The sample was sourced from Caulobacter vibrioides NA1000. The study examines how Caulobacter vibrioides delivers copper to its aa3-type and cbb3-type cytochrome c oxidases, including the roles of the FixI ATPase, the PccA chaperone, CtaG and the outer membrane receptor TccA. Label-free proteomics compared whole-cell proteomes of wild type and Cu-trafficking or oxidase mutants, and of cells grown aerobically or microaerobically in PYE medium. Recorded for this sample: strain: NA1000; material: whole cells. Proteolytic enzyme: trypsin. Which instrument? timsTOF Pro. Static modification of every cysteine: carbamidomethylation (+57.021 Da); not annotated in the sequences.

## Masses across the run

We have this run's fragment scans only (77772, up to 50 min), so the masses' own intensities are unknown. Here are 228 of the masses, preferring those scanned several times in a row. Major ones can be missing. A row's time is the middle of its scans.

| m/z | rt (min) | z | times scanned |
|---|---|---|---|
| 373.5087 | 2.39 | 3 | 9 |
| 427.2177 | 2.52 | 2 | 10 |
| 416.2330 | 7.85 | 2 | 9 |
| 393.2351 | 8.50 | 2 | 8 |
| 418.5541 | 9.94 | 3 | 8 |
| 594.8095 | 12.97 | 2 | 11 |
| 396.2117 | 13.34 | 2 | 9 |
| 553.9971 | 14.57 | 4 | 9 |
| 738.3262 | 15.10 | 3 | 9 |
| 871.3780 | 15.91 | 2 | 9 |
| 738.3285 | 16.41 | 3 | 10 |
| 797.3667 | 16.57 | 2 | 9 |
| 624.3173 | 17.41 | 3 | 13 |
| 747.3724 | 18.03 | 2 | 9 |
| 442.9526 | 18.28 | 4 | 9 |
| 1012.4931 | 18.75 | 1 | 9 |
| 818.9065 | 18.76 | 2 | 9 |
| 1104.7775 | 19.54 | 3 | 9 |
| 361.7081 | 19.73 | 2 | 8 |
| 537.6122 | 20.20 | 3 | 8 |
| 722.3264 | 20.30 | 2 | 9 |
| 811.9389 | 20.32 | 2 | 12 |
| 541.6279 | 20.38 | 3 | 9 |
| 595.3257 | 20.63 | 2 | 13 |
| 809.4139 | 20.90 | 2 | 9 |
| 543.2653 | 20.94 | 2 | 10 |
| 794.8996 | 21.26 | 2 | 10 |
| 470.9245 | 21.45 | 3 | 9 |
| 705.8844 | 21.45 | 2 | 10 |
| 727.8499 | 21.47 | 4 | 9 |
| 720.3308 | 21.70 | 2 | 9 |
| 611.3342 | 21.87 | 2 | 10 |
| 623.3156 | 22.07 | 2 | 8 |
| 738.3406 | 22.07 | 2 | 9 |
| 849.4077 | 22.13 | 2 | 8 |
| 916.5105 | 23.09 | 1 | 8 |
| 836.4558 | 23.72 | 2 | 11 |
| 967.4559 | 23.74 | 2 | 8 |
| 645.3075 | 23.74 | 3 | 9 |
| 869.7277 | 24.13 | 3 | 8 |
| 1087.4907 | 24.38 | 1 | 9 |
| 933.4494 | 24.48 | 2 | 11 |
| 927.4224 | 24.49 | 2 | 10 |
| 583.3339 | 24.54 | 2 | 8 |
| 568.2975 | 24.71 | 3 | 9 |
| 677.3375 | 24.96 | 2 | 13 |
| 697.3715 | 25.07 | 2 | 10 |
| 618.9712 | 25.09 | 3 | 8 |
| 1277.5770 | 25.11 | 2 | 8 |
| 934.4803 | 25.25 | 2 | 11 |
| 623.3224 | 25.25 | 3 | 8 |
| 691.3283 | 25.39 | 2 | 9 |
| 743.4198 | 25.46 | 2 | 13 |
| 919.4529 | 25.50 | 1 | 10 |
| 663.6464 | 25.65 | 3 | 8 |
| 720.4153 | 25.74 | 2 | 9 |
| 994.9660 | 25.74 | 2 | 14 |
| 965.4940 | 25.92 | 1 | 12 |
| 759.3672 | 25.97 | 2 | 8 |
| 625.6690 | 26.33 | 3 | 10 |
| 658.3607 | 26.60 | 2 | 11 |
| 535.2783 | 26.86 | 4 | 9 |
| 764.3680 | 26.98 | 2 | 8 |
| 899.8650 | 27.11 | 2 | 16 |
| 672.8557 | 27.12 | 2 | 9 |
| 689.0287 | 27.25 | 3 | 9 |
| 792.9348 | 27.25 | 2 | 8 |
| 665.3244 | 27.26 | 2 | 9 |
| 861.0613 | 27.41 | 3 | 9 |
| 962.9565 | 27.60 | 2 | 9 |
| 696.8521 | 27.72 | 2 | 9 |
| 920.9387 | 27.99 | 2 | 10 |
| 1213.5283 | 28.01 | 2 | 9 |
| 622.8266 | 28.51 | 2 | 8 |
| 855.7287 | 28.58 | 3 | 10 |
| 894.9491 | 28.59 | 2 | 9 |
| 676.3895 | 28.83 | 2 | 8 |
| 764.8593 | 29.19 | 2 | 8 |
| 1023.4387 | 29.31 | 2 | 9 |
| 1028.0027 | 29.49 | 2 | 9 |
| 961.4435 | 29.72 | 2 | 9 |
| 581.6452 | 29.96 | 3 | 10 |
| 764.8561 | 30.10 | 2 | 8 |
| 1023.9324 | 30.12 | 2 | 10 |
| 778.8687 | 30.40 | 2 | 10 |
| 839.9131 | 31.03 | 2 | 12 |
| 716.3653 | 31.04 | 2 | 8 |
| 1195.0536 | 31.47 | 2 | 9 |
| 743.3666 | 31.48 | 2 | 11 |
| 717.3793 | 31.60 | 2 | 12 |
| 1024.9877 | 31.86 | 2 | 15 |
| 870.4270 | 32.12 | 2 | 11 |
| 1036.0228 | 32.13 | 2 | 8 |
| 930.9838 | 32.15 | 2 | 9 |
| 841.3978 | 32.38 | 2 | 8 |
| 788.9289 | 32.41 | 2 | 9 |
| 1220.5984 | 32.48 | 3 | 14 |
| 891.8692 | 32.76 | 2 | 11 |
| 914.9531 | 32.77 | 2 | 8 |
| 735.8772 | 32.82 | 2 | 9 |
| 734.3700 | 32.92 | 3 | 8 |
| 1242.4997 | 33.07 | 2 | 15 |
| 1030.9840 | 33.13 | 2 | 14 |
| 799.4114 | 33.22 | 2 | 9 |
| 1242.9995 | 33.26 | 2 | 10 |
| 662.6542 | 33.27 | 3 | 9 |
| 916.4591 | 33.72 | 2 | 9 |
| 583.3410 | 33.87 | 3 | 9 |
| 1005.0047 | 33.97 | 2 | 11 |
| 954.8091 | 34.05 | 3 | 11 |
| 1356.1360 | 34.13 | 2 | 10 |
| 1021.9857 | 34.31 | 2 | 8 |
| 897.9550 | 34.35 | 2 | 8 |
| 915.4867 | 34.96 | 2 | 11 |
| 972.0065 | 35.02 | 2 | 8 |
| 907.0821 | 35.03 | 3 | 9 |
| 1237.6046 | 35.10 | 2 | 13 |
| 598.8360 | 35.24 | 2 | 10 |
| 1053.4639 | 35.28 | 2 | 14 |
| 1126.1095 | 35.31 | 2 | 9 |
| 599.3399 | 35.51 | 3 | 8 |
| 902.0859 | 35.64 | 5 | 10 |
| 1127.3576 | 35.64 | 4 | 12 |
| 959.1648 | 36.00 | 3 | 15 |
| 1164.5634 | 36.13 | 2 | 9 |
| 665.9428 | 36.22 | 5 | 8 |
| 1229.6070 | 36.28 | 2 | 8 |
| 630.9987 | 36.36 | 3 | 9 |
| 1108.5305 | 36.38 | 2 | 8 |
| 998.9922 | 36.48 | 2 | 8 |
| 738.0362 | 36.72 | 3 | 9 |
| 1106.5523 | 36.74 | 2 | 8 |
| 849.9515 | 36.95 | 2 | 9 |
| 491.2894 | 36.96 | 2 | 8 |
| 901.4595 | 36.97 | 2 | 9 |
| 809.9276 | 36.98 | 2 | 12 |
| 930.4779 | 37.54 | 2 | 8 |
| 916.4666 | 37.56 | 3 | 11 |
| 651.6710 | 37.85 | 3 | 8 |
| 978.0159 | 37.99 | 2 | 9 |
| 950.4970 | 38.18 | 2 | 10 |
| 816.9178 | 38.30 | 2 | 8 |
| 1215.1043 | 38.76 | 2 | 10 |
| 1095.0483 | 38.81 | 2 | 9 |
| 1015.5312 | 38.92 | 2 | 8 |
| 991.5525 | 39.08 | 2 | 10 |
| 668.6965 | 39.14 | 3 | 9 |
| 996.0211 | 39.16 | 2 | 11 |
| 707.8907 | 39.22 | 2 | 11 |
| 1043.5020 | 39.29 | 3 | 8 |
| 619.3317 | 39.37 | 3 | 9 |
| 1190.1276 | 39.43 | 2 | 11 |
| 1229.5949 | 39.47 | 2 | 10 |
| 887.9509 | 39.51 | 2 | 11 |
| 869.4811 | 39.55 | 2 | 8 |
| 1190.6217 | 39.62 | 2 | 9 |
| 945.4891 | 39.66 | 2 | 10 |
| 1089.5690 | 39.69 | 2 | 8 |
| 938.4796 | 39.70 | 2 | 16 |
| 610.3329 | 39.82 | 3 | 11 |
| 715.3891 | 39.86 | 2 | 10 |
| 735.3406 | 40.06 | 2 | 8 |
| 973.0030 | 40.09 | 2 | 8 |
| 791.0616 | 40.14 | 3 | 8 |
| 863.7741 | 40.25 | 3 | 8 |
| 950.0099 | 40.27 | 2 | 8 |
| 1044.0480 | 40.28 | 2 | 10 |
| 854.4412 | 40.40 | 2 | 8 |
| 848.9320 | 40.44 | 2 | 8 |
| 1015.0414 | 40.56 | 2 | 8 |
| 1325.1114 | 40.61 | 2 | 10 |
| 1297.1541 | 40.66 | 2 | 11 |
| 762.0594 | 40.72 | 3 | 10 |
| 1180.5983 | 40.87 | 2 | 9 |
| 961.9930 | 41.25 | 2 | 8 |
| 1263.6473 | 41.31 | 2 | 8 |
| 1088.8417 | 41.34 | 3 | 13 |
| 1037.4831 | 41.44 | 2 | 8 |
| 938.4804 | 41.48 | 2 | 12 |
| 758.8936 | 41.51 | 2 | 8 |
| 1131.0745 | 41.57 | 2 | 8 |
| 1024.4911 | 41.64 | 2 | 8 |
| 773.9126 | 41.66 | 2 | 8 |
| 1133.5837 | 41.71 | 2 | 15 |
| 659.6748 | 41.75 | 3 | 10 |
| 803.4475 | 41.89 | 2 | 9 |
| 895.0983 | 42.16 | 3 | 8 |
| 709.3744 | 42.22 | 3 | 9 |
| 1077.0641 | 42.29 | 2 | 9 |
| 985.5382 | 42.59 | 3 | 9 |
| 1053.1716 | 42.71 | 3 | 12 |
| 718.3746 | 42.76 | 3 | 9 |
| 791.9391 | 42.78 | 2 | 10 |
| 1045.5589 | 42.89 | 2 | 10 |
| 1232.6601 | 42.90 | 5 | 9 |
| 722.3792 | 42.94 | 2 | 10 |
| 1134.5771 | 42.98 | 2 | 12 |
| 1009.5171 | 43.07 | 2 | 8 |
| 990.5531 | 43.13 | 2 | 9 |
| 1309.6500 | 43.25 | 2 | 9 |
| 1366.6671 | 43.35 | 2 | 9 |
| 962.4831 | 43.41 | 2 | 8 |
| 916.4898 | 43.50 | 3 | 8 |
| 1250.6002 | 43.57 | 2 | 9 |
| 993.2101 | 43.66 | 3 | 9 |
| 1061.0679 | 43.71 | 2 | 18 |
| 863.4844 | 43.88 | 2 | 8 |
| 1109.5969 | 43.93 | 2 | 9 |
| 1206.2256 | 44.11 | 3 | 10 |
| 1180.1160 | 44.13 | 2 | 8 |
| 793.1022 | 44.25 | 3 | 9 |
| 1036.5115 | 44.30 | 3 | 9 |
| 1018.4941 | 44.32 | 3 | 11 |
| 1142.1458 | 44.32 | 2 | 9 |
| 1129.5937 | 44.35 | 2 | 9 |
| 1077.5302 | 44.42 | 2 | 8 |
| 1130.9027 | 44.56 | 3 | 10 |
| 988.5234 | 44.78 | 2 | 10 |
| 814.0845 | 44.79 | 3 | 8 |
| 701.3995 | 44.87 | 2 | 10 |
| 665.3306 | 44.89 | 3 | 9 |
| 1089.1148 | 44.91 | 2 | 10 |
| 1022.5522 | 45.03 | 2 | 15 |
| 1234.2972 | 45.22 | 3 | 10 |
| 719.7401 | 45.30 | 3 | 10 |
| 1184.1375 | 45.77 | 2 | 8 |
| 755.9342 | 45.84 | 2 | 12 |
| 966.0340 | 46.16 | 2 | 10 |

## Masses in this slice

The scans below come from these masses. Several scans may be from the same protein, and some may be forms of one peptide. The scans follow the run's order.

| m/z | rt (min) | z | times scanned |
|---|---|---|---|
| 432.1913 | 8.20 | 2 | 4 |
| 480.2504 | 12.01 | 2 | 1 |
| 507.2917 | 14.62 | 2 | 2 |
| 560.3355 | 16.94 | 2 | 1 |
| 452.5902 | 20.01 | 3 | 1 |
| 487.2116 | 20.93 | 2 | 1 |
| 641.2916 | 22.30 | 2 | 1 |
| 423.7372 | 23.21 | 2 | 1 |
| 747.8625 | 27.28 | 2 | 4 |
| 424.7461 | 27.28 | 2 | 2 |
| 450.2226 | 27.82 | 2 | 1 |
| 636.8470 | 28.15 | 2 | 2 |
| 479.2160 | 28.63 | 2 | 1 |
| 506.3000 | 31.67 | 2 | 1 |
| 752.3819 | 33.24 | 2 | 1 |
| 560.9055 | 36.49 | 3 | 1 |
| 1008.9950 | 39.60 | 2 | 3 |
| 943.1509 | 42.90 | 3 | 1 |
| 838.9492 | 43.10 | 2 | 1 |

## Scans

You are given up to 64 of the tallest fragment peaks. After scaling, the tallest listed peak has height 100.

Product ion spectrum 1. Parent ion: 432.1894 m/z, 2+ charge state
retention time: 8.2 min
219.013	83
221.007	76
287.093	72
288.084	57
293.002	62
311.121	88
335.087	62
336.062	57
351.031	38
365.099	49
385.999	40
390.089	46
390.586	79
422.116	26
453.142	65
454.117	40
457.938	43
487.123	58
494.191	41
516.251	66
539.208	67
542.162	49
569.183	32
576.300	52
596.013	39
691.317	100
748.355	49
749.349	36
Assignment: DGDACAVR, probability 0.90
Assigned peaks: 288.08: b3, 576.30: y5, 691.32: y6, 748.36: y7

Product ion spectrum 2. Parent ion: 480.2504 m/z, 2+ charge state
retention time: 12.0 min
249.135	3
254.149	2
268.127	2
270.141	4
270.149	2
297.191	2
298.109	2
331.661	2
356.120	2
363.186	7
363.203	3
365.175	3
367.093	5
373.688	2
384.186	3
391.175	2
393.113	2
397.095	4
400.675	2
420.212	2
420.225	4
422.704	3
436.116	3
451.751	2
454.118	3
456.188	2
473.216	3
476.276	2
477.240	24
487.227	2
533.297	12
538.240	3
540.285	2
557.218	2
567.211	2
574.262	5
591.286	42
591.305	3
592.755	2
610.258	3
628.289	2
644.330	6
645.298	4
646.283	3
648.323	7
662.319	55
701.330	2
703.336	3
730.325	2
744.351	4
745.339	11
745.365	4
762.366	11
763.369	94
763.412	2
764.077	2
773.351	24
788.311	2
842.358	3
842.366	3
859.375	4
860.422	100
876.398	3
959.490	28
Assignment: VPTANGGSTR, probability 0.99
Assigned peaks: 331.66: y7^2, 363.20: y3, 384.19: internal-PTAN, 420.23: y4, 477.24: y5, 540.29: b6, 574.26: y6-NH3, 591.29: y6, 645.30: y7-NH3, 662.32: y7, 745.37: y8-H2O, 763.37: y8, 860.42: y9, 959.49: parent

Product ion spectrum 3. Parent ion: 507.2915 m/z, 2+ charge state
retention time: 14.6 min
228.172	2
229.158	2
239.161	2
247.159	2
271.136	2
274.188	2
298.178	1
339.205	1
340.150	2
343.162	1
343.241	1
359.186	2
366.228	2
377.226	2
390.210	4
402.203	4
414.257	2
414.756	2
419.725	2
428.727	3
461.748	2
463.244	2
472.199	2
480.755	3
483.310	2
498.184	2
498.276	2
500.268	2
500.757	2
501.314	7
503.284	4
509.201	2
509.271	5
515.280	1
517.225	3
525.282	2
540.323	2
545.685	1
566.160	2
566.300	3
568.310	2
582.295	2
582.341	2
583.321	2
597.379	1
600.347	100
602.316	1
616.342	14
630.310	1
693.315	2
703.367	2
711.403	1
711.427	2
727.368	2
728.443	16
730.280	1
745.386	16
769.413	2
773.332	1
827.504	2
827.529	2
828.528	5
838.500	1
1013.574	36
Assignment: GEVKPLSQR, probability 0.99
Assigned peaks: 228.17: internal-VK, 298.18: internal-PLS, 390.21: y3, 414.26: y7^2, 414.76: y7^2 iso1, 498.28: parent-H2O^2, 503.28: y4, 582.34: y5-H2O, 583.32: y5-NH3, 600.35: y5, 711.40: b7, 728.44: y6, 827.50: y7, 1013.57: parent

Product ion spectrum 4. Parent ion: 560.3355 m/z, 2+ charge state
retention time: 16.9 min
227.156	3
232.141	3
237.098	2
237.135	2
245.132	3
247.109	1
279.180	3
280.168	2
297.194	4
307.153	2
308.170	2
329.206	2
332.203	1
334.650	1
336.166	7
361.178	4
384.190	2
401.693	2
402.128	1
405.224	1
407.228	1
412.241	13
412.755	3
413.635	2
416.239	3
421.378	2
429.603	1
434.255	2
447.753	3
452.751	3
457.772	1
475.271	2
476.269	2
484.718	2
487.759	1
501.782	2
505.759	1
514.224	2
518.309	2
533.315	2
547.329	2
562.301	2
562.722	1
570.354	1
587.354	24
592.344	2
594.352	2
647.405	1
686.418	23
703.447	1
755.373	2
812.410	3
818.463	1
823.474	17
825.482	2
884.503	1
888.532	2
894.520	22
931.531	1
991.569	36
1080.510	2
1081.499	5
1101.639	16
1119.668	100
Assignment: KPAHVLIEGR, probability 0.99
Assigned peaks: 232.14: y2, 237.14: internal-HV, 279.18: b3-H2O, 280.17: b3-NH3, 297.19: b3, 308.17: internal-AHV, 361.18: y3, 405.22: internal-PAHV, 412.24: y7^2, 416.24: b4-H2O, 434.26: b4, 447.75: y8^2, 518.31: internal-PAHVL, 533.32: b5, 587.35: y5, 686.42: y6, 823.47: y7, 888.53: b8, 894.52: y8, 991.57: y9, 1119.67: parent

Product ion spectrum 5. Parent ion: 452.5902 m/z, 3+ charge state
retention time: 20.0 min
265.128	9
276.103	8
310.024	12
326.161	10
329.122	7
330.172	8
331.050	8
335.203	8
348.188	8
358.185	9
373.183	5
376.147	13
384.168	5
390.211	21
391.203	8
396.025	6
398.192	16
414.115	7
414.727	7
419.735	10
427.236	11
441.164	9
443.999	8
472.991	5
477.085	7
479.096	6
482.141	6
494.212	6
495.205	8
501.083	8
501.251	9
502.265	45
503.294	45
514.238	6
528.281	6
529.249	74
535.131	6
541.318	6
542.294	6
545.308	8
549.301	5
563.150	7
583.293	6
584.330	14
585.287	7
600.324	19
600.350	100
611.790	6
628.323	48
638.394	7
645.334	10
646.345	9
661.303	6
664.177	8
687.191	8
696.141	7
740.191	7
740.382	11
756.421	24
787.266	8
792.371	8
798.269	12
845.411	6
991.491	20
Relative to scan 3, the neutral mass is about 342.18 Da heavier. Shared peaks include that scan's y3, y4 and y5.
Assignment: WRGEVKPLSQR, probability 0.99
Assigned peaks: 265.13: b4^2, 326.16: b2-NH3, 373.18: y3-NH3, 390.21: y3, 427.24: b7^2, 503.29: y4, 529.25: b4, 600.32: a5, 600.35: y5, 628.32: b5, 756.42: b6

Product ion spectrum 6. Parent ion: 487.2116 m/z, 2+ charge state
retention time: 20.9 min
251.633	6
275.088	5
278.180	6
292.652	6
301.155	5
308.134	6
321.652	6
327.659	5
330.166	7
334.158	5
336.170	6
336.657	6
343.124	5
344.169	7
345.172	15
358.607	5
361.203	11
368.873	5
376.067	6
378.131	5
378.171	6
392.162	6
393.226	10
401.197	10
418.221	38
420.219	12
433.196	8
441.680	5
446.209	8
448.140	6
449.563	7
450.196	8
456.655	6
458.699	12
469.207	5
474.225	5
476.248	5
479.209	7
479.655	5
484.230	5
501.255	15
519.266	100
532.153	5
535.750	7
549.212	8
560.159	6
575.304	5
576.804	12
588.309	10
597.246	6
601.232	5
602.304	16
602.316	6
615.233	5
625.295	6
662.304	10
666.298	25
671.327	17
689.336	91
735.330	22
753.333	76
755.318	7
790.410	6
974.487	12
Assignment: GYSM[Oxidation]TGWR, probability 0.99
Assigned peaks: 344.17: y2-NH3, 361.20: y2, 401.20: y3-NH3, 418.22: y3, 450.20: y7-NH3^2, 458.70: y7^2, 501.26: y4-H2O, 519.27: y4, 602.30: y5-CH4SO, 666.30: y5, 689.34: y6-CH4SO, 735.33: y6-H2O, 753.33: y6

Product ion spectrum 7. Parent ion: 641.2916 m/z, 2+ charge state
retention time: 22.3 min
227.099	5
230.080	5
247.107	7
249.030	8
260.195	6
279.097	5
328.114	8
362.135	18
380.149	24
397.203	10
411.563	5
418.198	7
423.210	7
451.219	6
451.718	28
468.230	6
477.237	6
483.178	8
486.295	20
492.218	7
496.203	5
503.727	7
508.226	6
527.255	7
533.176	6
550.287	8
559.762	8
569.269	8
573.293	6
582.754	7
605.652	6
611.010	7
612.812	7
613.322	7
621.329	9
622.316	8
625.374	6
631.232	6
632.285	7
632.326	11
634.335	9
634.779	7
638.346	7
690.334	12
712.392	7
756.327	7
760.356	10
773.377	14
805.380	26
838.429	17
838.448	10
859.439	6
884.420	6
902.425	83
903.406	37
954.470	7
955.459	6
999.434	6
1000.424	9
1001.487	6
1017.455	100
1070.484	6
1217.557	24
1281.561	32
Assignment: YTDPDGM[Oxidation]PELK, probability 0.99
Assigned peaks: 247.11: b2-H2O, 260.20: y2, 328.11: internal-DPD, 362.14: b3-H2O, 380.15: b3, 451.72: y8^2, 486.30: y4, 559.76: y10^2, 631.23: b6-H2O, 632.29: parent-H2O^2, 805.38: y7, 838.43: y8-CH4SO, 884.42: y8-H2O, 902.43: y8, 999.43: y9-H2O, 1000.42: y9-NH3, 1017.46: y9

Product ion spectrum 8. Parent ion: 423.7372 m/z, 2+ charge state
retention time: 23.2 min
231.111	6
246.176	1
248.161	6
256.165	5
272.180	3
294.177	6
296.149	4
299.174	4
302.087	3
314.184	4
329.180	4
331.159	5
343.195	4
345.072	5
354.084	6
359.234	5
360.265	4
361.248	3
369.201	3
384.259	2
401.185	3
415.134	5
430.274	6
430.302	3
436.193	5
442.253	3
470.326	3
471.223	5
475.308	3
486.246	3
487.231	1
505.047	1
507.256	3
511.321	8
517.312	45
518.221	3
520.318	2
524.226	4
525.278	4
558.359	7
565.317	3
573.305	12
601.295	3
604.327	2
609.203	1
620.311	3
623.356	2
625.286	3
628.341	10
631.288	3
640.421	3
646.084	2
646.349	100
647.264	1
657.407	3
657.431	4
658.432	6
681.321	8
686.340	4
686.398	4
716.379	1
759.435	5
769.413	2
Assignment: SLESAALR, probability 0.99
Assigned peaks: 256.17: internal-AAL, 343.20: internal-SAAL, 359.23: y3, 430.27: y4, 517.31: y5, 628.34: y6-H2O, 646.35: y6, 759.44: y7

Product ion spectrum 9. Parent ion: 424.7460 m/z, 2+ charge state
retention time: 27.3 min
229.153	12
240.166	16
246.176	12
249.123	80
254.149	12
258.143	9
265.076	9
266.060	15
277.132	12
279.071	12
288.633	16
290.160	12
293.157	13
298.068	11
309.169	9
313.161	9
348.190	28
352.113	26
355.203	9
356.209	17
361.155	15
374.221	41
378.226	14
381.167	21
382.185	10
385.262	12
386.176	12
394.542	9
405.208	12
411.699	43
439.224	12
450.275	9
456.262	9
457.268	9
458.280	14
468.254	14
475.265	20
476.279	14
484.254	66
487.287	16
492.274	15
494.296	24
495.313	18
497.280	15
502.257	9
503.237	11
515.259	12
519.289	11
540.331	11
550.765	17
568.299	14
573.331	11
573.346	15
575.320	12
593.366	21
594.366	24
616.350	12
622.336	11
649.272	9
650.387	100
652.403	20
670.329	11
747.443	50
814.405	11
Assignment: TPGVTFVK, probability 0.99
Assigned peaks: 229.15: y2-NH3, 246.18: y2, 254.15: internal-PGV, 258.14: internal-GVT, 348.19: internal-VTF, 355.20: b4, 374.22: y7^2, 476.28: y4-H2O, 494.30: y4, 593.37: y5, 650.39: y6, 747.44: y7

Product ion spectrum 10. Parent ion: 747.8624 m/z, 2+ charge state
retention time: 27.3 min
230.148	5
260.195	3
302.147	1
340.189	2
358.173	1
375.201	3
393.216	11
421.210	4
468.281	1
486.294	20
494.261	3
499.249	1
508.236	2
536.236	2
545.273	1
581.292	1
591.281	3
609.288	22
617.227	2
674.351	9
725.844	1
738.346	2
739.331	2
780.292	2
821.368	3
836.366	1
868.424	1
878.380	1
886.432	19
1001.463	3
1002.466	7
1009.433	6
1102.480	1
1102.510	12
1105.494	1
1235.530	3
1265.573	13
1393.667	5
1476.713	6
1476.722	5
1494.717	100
Assignment: TKYTDPDGMPELK, probability 0.99
Assigned peaks: 230.15: b2, 260.20: y2, 340.19: internal-PEL, 375.20: b3-H2O, 393.22: b3, 468.28: y4-H2O, 486.29: y4, 494.26: b4, 581.29: a5, 591.28: b5-H2O, 609.29: b5, 674.35: y6, 821.37: b7, 868.42: y8-H2O, 878.38: b8, 886.43: y8, 1001.46: y9, 1009.43: b9, 1102.51: y10, 1235.53: b11, 1265.57: y11, 1393.67: y12, 1494.72: parent

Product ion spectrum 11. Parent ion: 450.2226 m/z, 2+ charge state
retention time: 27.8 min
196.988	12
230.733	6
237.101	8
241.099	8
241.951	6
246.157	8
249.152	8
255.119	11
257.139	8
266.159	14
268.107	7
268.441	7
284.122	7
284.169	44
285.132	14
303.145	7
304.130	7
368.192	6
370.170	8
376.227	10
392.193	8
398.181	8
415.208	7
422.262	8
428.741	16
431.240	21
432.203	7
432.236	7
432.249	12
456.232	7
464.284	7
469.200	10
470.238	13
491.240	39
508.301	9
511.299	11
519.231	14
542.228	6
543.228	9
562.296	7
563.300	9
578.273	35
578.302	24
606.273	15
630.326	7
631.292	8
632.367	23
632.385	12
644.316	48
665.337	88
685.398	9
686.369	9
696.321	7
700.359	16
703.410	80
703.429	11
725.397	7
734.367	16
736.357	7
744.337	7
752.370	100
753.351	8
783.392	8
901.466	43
Assignment: FSSFFHK, probability 0.99
Assigned peaks: 266.16: y2-H2O, 284.17: y2, 304.13: b3-H2O, 431.24: y3, 432.20: internal-FFH, 469.20: b4, 519.23: internal-SFFH, 578.30: y4, 665.34: y5, 734.37: y6-H2O, 752.37: y6

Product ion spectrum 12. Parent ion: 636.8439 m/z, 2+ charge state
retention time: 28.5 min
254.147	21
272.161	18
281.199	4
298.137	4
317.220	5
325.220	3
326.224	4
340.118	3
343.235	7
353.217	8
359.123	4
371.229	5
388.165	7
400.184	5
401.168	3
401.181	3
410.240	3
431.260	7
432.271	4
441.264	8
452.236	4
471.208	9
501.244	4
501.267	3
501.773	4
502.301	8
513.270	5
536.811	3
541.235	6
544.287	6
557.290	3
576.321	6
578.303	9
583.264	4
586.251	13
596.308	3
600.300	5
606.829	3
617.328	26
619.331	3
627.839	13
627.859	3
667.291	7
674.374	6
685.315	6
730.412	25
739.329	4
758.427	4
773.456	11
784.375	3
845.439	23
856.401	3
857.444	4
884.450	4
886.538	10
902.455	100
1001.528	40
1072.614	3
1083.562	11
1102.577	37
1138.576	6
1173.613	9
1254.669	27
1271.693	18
Assignment: VATVGDIDANVAK, probability 0.99
Assigned peaks: 254.15: b3-H2O, 272.16: b3, 317.22: y3, 343.24: a4, 353.22: b4-H2O, 371.23: b4, 400.18: internal-DANV, 401.17: internal-GDID, 410.24: b5-H2O, 431.26: y4, 501.27: y10^2, 501.77: y10^2 iso1, 502.30: y5, 578.30: y12-H2O^2, 600.30: y6-NH3, 617.33: y6, 627.84: parent-H2O^2, 730.41: y7, 845.44: y8, 884.45: y9-H2O, 902.46: y9, 1001.53: y10, 1102.58: y11, 1173.61: y12
Probable second peptide in the scan: NSWLVNADVKK [z=2] - 388.17: b3, 501.24: b4, 773.46: y7, 886.54: y8, 1072.61: y9

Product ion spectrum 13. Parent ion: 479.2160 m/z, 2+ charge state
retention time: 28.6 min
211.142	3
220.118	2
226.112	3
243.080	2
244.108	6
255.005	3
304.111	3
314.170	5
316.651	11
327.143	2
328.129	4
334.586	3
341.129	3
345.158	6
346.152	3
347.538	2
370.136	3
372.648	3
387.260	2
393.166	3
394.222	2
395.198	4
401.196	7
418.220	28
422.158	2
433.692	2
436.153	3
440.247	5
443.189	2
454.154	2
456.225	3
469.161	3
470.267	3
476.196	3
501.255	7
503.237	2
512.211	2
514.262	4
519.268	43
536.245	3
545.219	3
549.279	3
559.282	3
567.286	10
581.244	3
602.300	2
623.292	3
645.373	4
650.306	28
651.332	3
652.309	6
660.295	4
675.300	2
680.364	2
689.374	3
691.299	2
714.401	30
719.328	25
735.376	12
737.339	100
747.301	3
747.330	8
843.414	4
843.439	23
Compared with scan 6, the neutral mass is about 15.99 Da lighter. Recurring here: that scan's y3 and y4. Moved by the same mass: scan 6's y5 to 650.31, y6 to 737.34.
Assignment: GYSMTGWR, probability 0.98
Assigned peaks: 244.11: internal-GW, 316.65: y5-H2O^2, 327.14: internal-TGW-H2O, 345.16: internal-TGW, 401.20: y3-NH3, 418.22: y3, 476.20: internal-MTGW, 501.26: y4-H2O, 519.27: y4, 650.31: y5, 719.33: y6-H2O, 737.34: y6

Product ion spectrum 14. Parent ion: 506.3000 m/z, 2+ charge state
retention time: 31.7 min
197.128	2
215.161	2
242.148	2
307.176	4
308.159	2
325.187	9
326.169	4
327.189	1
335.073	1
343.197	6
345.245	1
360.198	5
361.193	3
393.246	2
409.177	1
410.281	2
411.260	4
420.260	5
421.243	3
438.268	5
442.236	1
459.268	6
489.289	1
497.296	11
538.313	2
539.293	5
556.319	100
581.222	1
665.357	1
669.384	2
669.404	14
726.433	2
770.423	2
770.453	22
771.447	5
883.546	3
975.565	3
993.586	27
Assignment: QITIPVAGGR, probability 0.99
Assigned peaks: 197.13: internal-PV, 242.15: b2, 325.19: b3-H2O, 326.17: b3-NH3, 343.20: b3, 360.20: y4, 411.26: internal-TIPV, 438.27: b4-H2O, 442.24: y5-NH3, 459.27: y5, 497.30: parent-H2O^2, 539.29: y6-NH3, 556.32: y6, 669.40: y7, 770.45: y8, 883.55: y9

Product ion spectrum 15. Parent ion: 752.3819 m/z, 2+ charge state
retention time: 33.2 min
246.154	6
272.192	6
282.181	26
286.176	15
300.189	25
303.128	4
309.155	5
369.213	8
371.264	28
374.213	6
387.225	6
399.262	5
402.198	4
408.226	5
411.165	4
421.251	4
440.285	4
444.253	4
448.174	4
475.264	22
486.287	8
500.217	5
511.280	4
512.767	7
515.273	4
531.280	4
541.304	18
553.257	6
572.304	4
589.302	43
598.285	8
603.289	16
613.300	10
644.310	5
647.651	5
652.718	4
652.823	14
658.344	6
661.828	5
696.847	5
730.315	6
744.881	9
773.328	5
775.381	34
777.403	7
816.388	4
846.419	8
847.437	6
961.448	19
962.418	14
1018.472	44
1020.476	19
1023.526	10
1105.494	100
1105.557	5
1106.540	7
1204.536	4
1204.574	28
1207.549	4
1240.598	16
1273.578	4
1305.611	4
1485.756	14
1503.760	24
Assignment: LSVVSGDAWNTGAAR, probability 0.99
Assigned peaks: 246.15: y2, 272.19: a3, 282.18: b3-H2O, 286.18: internal-SVV, 300.19: b3, 371.26: a4, 374.21: y4, 399.26: b4, 475.26: y5, 486.29: b5, 553.26: y11^2, 589.30: y6, 658.34: b7, 775.38: y7, 846.42: y8, 961.45: y9, 1018.47: y10, 1105.49: y11, 1204.57: y12, 1240.60: b13-H2O

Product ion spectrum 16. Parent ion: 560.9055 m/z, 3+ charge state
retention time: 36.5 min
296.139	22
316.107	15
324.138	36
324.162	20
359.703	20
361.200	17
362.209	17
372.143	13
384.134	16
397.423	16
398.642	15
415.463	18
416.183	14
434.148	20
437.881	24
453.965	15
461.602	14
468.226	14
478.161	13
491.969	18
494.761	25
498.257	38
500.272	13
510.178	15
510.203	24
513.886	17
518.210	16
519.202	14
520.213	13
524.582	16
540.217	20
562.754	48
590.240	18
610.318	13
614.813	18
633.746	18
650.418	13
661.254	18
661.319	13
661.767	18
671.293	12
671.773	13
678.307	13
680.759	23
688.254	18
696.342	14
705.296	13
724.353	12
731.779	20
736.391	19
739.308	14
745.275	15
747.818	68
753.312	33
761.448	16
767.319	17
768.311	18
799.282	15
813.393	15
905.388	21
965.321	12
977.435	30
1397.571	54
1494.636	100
Assignment: WPGGCFADEYHWR, probability 0.99
Assigned peaks: 361.20: y2, 498.26: y3, 519.20: internal-PGGCF, 590.24: internal-PGGCFA, 633.75: y9-NH3^2, 661.32: y4, 661.77: y10-H2O^2, 739.31: y12-NH3^2, 747.82: y12^2, 905.39: y6, 1397.57: y11, 1494.64: y12

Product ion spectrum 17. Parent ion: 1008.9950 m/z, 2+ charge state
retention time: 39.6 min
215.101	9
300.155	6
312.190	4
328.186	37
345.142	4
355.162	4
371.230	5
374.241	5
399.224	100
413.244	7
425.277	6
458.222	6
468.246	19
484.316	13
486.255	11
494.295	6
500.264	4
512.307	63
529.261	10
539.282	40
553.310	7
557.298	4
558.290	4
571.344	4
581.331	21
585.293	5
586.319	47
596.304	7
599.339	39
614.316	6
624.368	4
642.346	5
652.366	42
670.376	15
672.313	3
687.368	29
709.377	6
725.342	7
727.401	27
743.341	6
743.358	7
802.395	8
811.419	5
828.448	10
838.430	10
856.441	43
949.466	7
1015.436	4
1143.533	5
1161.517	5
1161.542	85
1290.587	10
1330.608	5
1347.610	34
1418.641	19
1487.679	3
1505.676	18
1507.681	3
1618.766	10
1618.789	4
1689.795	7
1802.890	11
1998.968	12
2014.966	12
Assignment: DVIALSAGEPDFDTPDNIK, probability 0.99
Assigned peaks: 215.10: b2, 328.19: b3, 345.14: internal-SAGE, 355.16: internal-AGEP, 371.23: a4, 374.24: y3, 399.22: b4, 484.32: a5, 494.30: b5-H2O, 512.31: b5, 571.34: a6, 581.33: b6-H2O, 586.32: y5, 599.34: b6, 652.37: b7-H2O, 670.38: b7, 687.37: y6, 727.40: b8, 802.40: y7, 828.45: a9, 838.43: b9-H2O, 856.44: b9, 949.47: y8, 1143.53: y10-H2O, 1161.54: y10, 1290.59: y11, 1330.61: b13, 1347.61: y12, 1418.64: y13, 1487.68: y14-H2O, 1505.68: y14, 1618.77: y15, 1689.80: y16, 1802.89: y17

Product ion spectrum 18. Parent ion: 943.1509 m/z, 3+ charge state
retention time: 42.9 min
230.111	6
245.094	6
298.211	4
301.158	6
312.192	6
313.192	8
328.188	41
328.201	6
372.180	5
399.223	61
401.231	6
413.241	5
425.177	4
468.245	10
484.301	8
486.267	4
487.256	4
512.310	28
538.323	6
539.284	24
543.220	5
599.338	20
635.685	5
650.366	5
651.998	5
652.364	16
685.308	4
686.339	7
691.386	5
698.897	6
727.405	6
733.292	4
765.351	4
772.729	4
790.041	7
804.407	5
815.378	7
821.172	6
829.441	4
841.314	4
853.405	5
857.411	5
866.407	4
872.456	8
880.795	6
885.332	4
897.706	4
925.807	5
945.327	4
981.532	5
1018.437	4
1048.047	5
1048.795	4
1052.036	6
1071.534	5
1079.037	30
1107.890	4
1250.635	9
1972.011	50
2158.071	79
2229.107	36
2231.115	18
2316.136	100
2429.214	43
Compared with scan 17, this peptide measures about 810.46 Da heavier. Shared peaks include scan 17's b3, b4, b5, b6 and b8. Moved by the same mass: scan 17's y10 to 1972.01 (y18 here), y12 to 2158.07 (y20 here), y13 to 2229.11 (y21 here), y14 to 2316.14 (y22 here), y15 to 2429.21 (y23 here).
Assignment: DVIALSAGEPDFDTPDNIKNAAIEAIK, probability 0.90
Assigned peaks: 298.21: internal-IAL, 328.19: b3, 399.22: b4, 512.31: b5, 599.34: b6, 650.37: y12^2, 652.36: b7-H2O, 698.90: y13^2, 727.41: b8, 1250.64: y24^2, 1972.01: y18, 2158.07: y20, 2229.11: y21, 2316.14: y22, 2429.21: y23

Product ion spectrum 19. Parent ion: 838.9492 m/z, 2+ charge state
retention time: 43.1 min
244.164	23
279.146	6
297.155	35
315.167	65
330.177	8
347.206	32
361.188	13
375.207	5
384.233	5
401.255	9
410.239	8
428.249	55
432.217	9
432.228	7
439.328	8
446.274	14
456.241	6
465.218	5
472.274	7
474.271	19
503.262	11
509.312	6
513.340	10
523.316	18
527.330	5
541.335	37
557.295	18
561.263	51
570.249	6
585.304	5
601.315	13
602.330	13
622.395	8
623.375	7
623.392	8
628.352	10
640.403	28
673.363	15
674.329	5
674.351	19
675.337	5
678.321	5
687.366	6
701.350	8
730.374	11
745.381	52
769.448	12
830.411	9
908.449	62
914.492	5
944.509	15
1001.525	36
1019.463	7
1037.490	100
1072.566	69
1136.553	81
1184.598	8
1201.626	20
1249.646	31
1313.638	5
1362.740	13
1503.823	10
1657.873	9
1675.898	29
Assignment: NSILLVEYAIEQER, probability 0.99
Assigned peaks: 297.16: b3-H2O, 315.17: b3, 410.24: b4-H2O, 428.25: b4, 432.22: y3, 439.33: internal-ILLV, 513.34: a5, 523.32: b5-H2O, 541.34: b5, 561.26: y4, 622.40: b6-H2O, 623.38: b6-NH3, 640.40: b6, 673.36: y11-NH3^2, 674.35: y5, 745.38: y6, 769.45: b7, 908.45: y7, 914.49: b8-H2O, 1019.46: y8-H2O, 1037.49: y8, 1136.55: y9, 1249.65: y10, 1362.74: y11
Probable second peptide in the scan: LGGFVQAGPDFIDIPK [z=2] - 244.16: y2, 472.27: y4, 474.27: b5, 602.33: b6, 944.51: y8, 1001.53: y9, 1072.57: y10

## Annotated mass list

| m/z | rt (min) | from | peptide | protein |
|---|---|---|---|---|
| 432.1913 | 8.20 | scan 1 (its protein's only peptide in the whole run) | DGDACAVR | Response regulatory domain-containing protein (A0A290MRA0) (rests on one peptide) |
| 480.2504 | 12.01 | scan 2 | VPTANGGSTR | acrB |
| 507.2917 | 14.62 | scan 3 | GEVKPLSQR | nnrE |
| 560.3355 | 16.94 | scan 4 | KPAHVLIEGR | nnrE |
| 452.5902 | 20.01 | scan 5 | WRGEVKPLSQR | nnrE |
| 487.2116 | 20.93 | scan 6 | GYSM[Oxidation]TGWR | Aminotransferase (A0A0H3C8I0) |
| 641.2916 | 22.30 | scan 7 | YTDPDGM[Oxidation]PELK | Aminotransferase (A0A0H3C8I0) |
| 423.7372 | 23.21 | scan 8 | SLESAALR | Aminotransferase (A0A0H3C8I0) |
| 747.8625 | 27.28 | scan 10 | TKYTDPDGMPELK | Aminotransferase (A0A0H3C8I0) |
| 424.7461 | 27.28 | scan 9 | TPGVTFVK | acrB |
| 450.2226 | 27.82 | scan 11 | FSSFFHK | abfA |
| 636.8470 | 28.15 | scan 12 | VATVGDIDANVAK | acrB |
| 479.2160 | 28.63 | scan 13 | GYSMTGWR | Aminotransferase (A0A0H3C8I0) |
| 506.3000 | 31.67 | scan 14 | QITIPVAGGR | acrB |
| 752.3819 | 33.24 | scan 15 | LSVVSGDAWNTGAAR | nnrE |
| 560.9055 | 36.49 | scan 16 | WPGGCFADEYHWR | abfA |
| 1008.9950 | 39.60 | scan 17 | DVIALSAGEPDFDTPDNIK | Aminotransferase (A0A0H3C8I0) |
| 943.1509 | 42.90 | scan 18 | DVIALSAGEPDFDTPDNIKNAAIEAIK | Aminotransferase (A0A0H3C8I0) |
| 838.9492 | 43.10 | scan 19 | NSILLVEYAIEQER | acrB |

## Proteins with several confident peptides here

- Scans 2, 9, 12, 14 and 19: 5 peptides of Cation/multidrug efflux pump AcrB (acrB, A0A0H3CCS3). These scans cover residues 256-265, 324-331, 733-745, 775-784 and 927-940 of its 1041 residues.
- Scans 3, 4, 5 and 15: 4 peptides of Bifunctional NAD(P)H-hydrate repair enzyme (nnrE, A0A0H3C9N6). These scans cover residues 96-106, 178-187 and 235-249 of its 483 residues.
- Scans 6, 7, 8, 10, 13, 17 and 18: 6 peptides of Aminotransferase (CCNA_01603, A0A0H3C8I0). These scans cover residues 2-9, 32-58, 62-74 and 240-247 of its 400 residues.
- Scans 11 and 16: 2 peptides of non-reducing end alpha-L-arabinofuranosidase (abfA, A0A0H3C6Q9). These scans cover residues 91-103 and 217-223 of its 516 residues.